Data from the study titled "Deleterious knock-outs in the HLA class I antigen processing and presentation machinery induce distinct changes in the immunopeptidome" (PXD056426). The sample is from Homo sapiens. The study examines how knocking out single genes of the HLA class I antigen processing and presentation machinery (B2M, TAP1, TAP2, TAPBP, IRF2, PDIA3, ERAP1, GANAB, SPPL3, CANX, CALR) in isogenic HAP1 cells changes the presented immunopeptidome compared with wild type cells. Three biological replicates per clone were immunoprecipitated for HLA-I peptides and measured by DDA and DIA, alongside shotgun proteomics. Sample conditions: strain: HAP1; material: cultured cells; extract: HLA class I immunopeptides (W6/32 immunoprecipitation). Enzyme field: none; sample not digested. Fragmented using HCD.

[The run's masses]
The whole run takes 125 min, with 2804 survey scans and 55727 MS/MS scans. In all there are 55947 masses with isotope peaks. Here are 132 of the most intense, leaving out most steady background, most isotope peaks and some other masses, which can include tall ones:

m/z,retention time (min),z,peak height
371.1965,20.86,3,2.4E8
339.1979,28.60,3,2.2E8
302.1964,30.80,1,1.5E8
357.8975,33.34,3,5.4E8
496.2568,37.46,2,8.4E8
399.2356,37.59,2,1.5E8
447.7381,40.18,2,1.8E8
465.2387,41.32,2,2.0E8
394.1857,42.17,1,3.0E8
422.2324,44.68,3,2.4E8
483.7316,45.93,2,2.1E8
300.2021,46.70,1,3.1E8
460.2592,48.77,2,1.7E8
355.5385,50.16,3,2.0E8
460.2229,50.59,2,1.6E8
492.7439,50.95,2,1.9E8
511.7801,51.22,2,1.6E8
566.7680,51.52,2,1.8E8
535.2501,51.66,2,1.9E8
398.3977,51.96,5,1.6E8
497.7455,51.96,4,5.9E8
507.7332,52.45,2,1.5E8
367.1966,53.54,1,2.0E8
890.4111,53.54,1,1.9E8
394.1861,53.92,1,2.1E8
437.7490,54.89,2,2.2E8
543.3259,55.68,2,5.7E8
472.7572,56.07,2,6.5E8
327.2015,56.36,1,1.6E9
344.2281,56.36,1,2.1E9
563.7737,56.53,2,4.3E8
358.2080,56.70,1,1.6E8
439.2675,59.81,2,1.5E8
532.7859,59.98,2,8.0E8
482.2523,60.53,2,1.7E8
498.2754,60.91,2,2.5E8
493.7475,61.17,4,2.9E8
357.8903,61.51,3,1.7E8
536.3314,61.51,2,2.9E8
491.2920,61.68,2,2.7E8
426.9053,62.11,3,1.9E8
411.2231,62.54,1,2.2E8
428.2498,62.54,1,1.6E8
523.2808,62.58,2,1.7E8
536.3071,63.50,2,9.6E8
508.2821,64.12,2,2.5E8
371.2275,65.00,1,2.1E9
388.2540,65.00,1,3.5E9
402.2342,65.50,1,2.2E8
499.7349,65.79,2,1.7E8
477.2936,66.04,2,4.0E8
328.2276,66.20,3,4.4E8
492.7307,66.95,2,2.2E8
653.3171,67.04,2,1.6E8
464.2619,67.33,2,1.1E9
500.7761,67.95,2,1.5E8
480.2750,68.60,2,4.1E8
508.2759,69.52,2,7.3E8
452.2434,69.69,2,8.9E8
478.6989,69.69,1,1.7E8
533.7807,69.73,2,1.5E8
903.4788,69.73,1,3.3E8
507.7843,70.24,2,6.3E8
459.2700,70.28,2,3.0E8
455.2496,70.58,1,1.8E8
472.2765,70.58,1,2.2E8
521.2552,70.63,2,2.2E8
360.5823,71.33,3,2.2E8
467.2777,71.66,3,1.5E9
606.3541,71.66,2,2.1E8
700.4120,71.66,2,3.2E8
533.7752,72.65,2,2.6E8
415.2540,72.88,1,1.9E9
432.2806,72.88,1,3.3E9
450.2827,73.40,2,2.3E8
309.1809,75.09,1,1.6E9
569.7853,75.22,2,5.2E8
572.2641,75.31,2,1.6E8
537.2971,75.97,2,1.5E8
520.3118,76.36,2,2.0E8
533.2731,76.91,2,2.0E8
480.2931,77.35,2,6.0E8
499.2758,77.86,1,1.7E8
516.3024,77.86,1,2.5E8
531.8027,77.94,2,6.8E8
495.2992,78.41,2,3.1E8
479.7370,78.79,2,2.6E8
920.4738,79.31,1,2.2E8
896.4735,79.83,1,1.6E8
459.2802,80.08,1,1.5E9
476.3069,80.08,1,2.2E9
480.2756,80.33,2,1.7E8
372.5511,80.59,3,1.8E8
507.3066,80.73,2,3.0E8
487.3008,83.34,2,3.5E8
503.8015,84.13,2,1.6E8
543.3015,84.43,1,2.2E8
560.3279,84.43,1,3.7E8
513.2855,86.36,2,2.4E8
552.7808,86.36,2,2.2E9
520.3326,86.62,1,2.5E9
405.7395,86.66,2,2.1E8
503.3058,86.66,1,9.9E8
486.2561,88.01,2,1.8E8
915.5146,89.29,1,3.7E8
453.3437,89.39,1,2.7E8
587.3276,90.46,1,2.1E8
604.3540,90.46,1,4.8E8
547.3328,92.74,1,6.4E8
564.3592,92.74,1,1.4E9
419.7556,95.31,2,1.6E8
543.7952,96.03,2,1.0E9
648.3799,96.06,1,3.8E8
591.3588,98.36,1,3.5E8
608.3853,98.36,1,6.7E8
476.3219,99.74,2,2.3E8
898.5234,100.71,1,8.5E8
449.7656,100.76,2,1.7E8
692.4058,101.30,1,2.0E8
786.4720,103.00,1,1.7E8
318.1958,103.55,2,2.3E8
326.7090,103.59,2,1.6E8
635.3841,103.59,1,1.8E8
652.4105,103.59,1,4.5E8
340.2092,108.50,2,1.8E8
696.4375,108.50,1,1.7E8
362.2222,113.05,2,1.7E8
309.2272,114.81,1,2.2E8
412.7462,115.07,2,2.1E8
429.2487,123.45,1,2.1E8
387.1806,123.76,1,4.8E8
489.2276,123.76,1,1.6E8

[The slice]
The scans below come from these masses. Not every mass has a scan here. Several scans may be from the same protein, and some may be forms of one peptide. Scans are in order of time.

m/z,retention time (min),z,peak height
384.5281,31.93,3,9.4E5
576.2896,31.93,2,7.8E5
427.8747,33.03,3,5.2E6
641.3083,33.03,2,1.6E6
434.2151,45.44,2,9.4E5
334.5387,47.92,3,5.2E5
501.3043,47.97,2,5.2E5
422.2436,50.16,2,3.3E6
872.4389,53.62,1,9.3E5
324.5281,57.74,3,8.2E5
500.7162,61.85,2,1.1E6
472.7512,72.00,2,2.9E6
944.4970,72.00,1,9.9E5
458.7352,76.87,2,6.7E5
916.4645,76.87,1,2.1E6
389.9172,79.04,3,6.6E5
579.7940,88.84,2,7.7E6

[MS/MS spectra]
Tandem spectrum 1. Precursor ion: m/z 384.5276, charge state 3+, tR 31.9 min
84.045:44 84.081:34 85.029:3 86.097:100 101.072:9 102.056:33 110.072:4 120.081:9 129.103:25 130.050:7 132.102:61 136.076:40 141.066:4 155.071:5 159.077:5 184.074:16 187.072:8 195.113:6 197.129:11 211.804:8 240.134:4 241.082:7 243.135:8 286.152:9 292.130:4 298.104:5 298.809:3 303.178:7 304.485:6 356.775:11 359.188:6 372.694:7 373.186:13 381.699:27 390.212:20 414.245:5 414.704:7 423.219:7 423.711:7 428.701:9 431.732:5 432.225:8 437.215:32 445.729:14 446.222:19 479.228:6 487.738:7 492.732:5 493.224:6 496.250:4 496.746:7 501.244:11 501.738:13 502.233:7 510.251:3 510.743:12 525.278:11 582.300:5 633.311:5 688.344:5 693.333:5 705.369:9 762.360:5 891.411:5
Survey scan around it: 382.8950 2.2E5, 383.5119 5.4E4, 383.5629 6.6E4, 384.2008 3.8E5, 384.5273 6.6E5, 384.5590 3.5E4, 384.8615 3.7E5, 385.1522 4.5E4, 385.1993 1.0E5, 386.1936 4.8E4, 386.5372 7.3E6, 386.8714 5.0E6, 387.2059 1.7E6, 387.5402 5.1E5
Peaks accounted for:
  132.102 y1
  286.152 b2
  414.245 b3
  705.369 b5
  381.699 b6(2+)
  446.222 b7(2+)
  510.743 b8(2+)
  243.135 y2-H2O
  688.344 b5-NH3
  372.694 b6-H2O(2+)
  373.186 b6-NH3(2+)
  437.215 b7-H2O(2+)
  501.738 b8-H2O(2+)
  502.233 b8-NH3(2+)
  159.077 internal-GE-CO
  187.072 internal-GE
  292.130 internal-YQ
  84.045 immonium E-H2O
  84.081 immonium K-NH3
  86.097 immonium L/I
  101.072 immonium Q
  102.056 immonium E
  136.076 immonium Y
Proposed sequence: REKYQGEEL (high)
Source protein: Mitogen-activated protein kinase kinase kinase 15 (MAP3K15, Q6ZN16)

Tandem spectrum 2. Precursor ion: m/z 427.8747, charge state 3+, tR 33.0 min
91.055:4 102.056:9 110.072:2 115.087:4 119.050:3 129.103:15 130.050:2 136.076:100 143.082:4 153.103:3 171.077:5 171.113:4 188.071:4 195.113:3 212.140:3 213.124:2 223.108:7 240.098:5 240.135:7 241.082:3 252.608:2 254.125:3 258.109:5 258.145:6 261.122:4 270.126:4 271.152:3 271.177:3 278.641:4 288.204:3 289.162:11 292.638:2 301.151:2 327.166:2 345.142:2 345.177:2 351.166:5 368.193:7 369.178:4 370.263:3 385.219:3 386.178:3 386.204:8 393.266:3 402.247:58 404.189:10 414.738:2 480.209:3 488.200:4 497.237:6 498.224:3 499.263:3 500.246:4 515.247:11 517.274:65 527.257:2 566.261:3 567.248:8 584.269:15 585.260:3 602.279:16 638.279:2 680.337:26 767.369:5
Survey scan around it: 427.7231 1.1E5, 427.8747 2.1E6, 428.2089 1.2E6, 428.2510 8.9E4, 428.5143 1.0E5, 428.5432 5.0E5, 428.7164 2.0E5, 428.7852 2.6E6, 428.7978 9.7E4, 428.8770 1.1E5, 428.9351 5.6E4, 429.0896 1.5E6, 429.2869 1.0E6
Peaks accounted for:
  288.204 y2
  402.247 y3
  517.274 y4
  680.337 y5
  767.369 y6
  258.145 b2
  386.204 b3
  515.247 b4
  602.279 b5
  271.177 y2-NH3
  385.219 y3-NH3
  499.263 y4-H2O
  500.246 y4-NH3
  240.135 b2-H2O
  368.193 b3-H2O
  369.178 b3-NH3
  497.237 b4-H2O
  498.224 b4-NH3
  584.269 b5-H2O
  292.638 b5-H2O(2+)
  567.248 b9-NH3(2+)
  240.098 internal-EQ-H2O
  258.109 internal-EQ
  271.152 internal-NR
  345.142 internal-QES
  386.178 internal-DNR
  102.056 immonium E
  136.076 immonium Y
Proposed sequence: KEQESYDNRL (high)
Source protein: Corepressor interacting with RBPJ 1 (CIR1, Q86X95)

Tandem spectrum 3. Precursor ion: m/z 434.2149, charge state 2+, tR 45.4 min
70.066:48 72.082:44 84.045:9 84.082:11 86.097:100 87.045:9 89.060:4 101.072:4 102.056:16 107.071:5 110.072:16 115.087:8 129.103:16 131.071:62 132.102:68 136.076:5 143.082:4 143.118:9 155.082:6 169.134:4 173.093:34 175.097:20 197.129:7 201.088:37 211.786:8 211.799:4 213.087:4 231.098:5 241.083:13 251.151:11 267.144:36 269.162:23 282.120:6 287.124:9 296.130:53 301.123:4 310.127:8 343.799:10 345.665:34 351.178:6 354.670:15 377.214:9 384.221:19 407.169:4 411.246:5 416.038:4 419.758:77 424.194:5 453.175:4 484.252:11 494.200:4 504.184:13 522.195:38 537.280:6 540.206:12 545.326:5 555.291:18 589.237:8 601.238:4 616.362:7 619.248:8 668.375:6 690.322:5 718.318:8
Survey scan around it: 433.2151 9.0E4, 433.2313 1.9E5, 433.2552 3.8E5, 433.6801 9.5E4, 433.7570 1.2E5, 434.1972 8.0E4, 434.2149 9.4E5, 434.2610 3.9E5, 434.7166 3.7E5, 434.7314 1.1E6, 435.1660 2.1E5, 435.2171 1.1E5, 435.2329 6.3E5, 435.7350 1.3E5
Peaks accounted for:
  132.102 y1
  453.175 b4
  540.206 b5
  241.083 b2-H2O
  522.195 b5-H2O
  619.248 b6-H2O
  310.127 b6-H2O(2+)
  718.318 b7-H2O
  102.056 a1
  231.098 a2
  282.120 internal-GHS
  70.066 immonium P
  72.082 immonium V
  84.045 immonium E-H2O
  86.097 immonium L/I
  110.072 immonium H
Proposed sequence: EEGHSPVL (fairly high)
Source protein: Mediator of DNA damage checkpoint protein 1 (MDC1, Q14676)

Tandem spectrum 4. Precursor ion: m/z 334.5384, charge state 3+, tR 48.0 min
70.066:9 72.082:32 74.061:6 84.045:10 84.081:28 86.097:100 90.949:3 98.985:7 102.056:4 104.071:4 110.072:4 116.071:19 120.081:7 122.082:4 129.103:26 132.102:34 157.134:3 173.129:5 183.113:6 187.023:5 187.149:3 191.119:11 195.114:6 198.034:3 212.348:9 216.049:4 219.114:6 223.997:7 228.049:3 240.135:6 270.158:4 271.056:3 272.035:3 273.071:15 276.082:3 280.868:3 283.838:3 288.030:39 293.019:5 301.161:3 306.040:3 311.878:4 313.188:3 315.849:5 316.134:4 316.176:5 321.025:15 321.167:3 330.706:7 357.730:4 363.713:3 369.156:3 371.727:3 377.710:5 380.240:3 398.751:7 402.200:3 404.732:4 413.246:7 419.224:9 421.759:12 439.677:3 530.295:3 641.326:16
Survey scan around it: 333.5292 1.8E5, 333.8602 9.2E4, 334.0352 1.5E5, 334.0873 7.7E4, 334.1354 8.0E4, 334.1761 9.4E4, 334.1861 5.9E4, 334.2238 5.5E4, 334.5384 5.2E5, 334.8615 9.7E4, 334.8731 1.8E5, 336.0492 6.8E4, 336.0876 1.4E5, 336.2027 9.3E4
Peaks accounted for:
  132.102 y1
  402.200 b4
  530.295 b5
  240.135 b2-H2O
  313.188 b6-H2O(2+)
  377.710 b7-NH3(2+)
  72.082 immonium V
  84.045 immonium E-H2O
  84.081 immonium K-NH3
  86.097 immonium L/I
  102.056 immonium E
Proposed sequence: KESGKLQVL (fairly high)
Source protein: DNA repair and recombination protein RAD54B (RAD54B, Q9Y620)

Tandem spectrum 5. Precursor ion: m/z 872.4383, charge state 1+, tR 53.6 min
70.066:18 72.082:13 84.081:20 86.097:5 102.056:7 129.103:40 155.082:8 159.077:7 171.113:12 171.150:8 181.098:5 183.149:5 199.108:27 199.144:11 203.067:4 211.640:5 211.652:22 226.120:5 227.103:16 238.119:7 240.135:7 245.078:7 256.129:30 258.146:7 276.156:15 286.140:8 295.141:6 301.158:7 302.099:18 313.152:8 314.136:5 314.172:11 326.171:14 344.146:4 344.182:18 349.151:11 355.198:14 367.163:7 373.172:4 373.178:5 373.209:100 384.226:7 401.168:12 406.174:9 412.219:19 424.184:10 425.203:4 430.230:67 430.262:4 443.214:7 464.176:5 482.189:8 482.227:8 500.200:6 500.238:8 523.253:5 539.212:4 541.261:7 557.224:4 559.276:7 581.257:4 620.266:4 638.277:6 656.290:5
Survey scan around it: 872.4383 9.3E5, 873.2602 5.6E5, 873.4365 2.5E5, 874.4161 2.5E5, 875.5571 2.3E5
Peaks accounted for:
  276.156 y3
  373.209 y4
  430.230 y5
  559.276 y6
  199.144 b2
  314.172 b3
  443.214 b4
  500.238 b5
  258.146 y3-H2O
  355.198 y4-H2O
  412.219 y5-H2O
  541.261 y6-H2O
  656.290 y7-H2O
  425.203 b4-H2O
  482.227 b5-H2O
  171.150 a2
  155.082 internal-GP
  159.077 internal-TG
  171.113 internal-PT-CO
  181.098 internal-PT-H2O
  199.108 internal-PT
  238.119 internal-GPT-H2O
  245.078 internal-DE
  256.129 internal-GPT
  302.099 internal-DEG
  313.152 internal-GPTG
  344.146 internal-VDE
  401.168 internal-VDEG
  70.066 immonium P
  72.082 immonium V
  102.056 immonium E
Proposed sequence: VVDEGPTGV (high)
Source protein: Monocarboxylate transporter 4 (SLC16A3, O15427)

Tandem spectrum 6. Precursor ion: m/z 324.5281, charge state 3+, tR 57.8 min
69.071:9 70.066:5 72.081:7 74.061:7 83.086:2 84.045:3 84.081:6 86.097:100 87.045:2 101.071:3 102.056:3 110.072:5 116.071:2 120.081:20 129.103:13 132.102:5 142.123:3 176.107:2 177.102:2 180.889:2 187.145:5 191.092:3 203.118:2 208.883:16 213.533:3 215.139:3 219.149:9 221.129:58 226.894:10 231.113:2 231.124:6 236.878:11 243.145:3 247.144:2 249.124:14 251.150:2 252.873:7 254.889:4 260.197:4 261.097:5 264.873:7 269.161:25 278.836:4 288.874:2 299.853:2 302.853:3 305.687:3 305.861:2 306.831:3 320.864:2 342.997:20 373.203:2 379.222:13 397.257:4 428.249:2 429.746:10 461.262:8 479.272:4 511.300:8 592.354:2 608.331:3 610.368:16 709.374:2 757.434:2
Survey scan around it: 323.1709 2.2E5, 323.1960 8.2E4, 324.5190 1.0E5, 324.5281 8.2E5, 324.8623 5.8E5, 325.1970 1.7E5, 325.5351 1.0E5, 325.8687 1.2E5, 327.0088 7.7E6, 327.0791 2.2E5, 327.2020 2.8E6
Peaks accounted for:
  132.102 y1
  269.161 y2
  397.257 y3
  511.300 y4
  610.368 y5
  305.687 y5(2+)
  757.434 y6
  379.222 y6(2+)
  429.746 y7(2+)
  215.139 b2
  251.150 y2-H2O
  187.145 a2
  219.149 internal-FV-CO
  221.129 internal-TF-CO
  231.113 internal-TF-H2O
  243.145 internal-NK
  247.144 internal-FV
  249.124 internal-TF
  479.272 internal-VNKH
  72.081 immonium V
  74.061 immonium T
  84.081 immonium K-NH3
  86.097 immonium L/I
  110.072 immonium H
  120.081 immonium F
Proposed sequence: ITFVNKHL (high)
Source protein: Beta-parvin (PARVB, Q9HBI1) (or a close relative)

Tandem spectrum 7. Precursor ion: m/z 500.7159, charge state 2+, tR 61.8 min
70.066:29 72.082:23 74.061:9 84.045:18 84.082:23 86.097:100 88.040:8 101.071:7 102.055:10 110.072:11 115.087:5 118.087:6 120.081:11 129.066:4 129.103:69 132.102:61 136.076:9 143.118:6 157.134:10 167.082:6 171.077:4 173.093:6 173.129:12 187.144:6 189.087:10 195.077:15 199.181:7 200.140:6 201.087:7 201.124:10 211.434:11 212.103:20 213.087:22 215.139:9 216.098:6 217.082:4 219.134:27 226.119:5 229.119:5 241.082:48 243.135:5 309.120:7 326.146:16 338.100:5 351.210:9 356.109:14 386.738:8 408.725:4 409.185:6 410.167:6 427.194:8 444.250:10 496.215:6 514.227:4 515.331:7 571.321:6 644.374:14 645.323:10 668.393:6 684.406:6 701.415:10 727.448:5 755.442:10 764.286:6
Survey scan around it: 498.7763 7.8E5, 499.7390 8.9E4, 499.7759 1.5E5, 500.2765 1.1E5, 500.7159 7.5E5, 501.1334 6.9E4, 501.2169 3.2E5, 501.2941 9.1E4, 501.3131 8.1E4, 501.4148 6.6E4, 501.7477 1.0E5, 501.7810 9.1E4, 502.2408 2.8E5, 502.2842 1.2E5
Peaks accounted for:
  132.102 y1
  219.134 y2
  645.323 y6
  241.082 b2
  356.109 b3
  201.124 y2-H2O
  338.100 b3-H2O
  764.286 b7-H2O
  84.045 a1
  213.087 a2
  171.077 internal-TS-H2O
  189.087 internal-TS
  212.103 internal-PN
  216.098 internal-NT
  326.146 internal-PNN
  427.194 internal-PNNT
  514.227 internal-PNNTS
  70.066 immonium P
  74.061 immonium T
  86.097 immonium L/I
  88.040 immonium D
  101.071 immonium Q
  102.055 immonium E
Proposed sequence: (-17.03)-QEDPNNTSL (high)
Source protein: Nipped-B-like protein (NIPBL, Q6KC79)

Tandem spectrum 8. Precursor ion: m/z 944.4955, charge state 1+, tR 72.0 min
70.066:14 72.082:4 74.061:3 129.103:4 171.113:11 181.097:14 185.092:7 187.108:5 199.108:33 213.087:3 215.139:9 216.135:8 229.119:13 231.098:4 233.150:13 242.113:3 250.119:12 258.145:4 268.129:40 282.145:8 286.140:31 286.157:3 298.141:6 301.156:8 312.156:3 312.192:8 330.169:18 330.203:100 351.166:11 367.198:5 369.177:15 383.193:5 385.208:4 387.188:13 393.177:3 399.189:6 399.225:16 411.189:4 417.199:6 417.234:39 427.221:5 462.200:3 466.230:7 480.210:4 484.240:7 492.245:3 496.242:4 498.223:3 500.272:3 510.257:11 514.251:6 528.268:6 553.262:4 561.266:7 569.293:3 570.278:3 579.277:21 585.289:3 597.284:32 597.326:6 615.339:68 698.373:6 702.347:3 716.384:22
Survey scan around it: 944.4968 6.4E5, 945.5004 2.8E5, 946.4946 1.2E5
Peaks accounted for:
  233.150 y2
  330.203 y3
  417.234 y4
  615.339 y6
  716.384 y7
  229.119 b2
  330.169 b3
  427.221 b4
  528.268 b5
  215.139 y2-H2O
  312.192 y3-H2O
  399.225 y4-H2O
  500.272 y5-H2O
  597.326 y6-H2O
  698.373 y7-H2O
  510.257 b5-H2O
  597.284 b6-H2O
  171.113 internal-TP-CO
  181.097 internal-TP-H2O
  185.092 internal-SP
  199.108 internal-TP
  213.087 internal-ET-H2O
  231.098 internal-ET
  268.129 internal-PTS-H2O
  286.140 internal-PTS
  383.193 internal-PTSP
  387.188 internal-TPTS
  484.240 internal-PTSPT
  70.066 immonium P
  72.082 immonium V
  74.061 immonium T
Proposed sequence: VETPTSPTL (high)
Source protein: PHD finger protein 13 (PHF13, Q86YI8)

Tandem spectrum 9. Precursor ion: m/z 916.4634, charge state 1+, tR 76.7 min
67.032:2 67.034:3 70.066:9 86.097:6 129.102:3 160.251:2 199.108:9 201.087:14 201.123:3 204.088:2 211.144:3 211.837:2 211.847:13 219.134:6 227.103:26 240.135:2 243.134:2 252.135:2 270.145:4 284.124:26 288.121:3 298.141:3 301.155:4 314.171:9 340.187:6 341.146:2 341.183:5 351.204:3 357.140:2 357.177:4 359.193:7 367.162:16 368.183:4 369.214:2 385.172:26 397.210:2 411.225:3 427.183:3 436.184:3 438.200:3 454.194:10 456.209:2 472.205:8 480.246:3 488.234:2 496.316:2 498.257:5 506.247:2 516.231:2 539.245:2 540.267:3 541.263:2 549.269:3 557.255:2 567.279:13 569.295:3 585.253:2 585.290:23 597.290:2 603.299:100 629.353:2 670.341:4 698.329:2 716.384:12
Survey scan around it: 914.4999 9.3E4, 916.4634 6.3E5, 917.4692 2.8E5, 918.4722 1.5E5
Peaks accounted for:
  219.134 y2
  506.247 y5
  603.299 y6
  716.384 y7
  201.087 b2
  314.171 b3
  411.225 b4
  540.267 b5
  597.290 b6
  201.123 y2-H2O
  359.193 y4-H2O
  488.234 y5-H2O
  585.290 y6-H2O
  569.295 a6
  199.108 internal-PE-CO
  211.144 internal-LP
  227.103 internal-PE
  243.134 internal-EL
  284.124 internal-PEG
  288.121 internal-EGT
  340.187 internal-ELP
  385.172 internal-PEGT
  397.210 internal-LPEG
  472.205 internal-PEGTS
  70.066 immonium P
  86.097 immonium L/I
Proposed sequence: AELPEGTSL (high)
Source protein: Transcriptional activator protein Pur-alpha (PURA, Q00577)

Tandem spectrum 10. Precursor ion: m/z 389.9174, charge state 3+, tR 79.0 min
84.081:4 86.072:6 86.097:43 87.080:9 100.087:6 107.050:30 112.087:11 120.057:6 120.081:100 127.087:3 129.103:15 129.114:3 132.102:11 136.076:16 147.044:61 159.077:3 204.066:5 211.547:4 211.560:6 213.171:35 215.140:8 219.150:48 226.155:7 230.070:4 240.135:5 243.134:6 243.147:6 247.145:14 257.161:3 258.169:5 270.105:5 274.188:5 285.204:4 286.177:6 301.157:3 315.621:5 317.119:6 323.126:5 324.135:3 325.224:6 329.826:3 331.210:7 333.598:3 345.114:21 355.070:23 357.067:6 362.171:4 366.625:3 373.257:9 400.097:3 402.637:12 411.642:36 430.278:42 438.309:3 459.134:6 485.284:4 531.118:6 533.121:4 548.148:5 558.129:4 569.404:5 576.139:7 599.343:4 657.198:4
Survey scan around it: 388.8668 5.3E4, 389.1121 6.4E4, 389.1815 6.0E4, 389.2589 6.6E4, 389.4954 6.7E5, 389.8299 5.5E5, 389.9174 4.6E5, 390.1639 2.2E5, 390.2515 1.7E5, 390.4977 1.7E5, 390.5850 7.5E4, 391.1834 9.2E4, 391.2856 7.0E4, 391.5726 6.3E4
Peaks accounted for:
  132.102 y1
  569.404 y5
  285.204 y5(2+)
  243.134 b2
  599.343 b5
  215.140 a2
  84.081 immonium K-NH3
  86.097 immonium L/I
Proposed sequence: LEEKVPKVIL (medium)
Source protein: Mediator of DNA damage checkpoint protein 1 (MDC1, Q14676), if the peptide is right

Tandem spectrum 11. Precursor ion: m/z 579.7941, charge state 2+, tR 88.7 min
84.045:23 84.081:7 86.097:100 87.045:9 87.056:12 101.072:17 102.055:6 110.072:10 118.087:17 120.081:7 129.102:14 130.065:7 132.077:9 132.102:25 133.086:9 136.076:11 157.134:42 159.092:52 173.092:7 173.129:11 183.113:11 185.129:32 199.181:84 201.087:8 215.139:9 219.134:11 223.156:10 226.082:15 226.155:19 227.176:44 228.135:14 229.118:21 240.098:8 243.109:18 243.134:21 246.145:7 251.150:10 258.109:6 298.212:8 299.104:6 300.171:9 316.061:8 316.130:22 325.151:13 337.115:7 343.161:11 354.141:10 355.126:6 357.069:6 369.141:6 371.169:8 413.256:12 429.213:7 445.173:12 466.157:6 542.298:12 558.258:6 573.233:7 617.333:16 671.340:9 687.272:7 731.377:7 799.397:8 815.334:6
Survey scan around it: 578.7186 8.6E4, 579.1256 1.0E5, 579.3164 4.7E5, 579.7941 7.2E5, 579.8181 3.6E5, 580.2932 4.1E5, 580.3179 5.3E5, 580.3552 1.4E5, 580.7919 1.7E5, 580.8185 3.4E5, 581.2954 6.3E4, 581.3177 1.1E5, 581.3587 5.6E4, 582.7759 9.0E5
Peaks accounted for:
  118.087 y1
  246.145 y2
  227.176 b2
  413.256 b3
  542.298 b4
  671.340 b5
  799.397 b6
  228.135 y2-H2O
  229.118 y2-NH3
  343.161 y3-NH3
  199.181 a2
  371.169 internal-QNQ
  429.213 internal-LWE
  445.173 internal-WEE
  558.258 internal-LWEE
  573.233 internal-WEEQ
  84.045 immonium E-H2O
  86.097 immonium L/I
  87.056 immonium N
  101.072 immonium Q
  102.055 immonium E
  159.092 immonium W
Proposed sequence: ILWEEQNQV (high)
Source protein: Mitogen-activated protein kinase kinase kinase 15 (MAP3K15, Q6ZN16)

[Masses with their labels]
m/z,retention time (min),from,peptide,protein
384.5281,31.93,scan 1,REKYQGEEL,MAP3K15
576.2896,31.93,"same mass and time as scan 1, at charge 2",REKYQGEEL,MAP3K15
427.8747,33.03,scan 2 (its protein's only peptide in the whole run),KEQESYDNRL,CIR1 (rests on one peptide)
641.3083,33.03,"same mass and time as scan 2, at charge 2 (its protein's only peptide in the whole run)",KEQESYDNRL,CIR1 (rests on one peptide)
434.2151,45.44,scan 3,EEGHSPVL,MDC1
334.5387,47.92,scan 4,KESGKLQVL,RAD54B
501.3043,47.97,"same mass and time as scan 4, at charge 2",KESGKLQVL,RAD54B
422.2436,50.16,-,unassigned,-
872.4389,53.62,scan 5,VVDEGPTGV,SLC16A3
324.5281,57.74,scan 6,ITFVNKHL,PARVB (or a close relative)
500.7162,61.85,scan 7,(-17.03)-QEDPNNTSL,NIPBL
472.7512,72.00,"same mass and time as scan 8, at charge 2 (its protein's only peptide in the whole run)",VETPTSPTL,PHF13 (rests on one peptide)
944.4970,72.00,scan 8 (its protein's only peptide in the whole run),VETPTSPTL,PHF13 (rests on one peptide)
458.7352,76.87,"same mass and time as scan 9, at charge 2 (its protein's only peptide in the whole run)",AELPEGTSL,PURA (rests on one peptide)
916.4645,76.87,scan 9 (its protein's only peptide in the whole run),AELPEGTSL,PURA (rests on one peptide)
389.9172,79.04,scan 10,LEEKVPKVIL (uncertain),"MDC1, if the peptide is right"
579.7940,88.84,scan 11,ILWEEQNQV,MAP3K15

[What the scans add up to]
- Scans 1 and 11: 2 peptides of Mitogen-activated protein kinase kinase kinase 15 (MAP3K15, Q6ZN16). These scans cover residues 255-263 and 1018-1026 of its 1313 residues.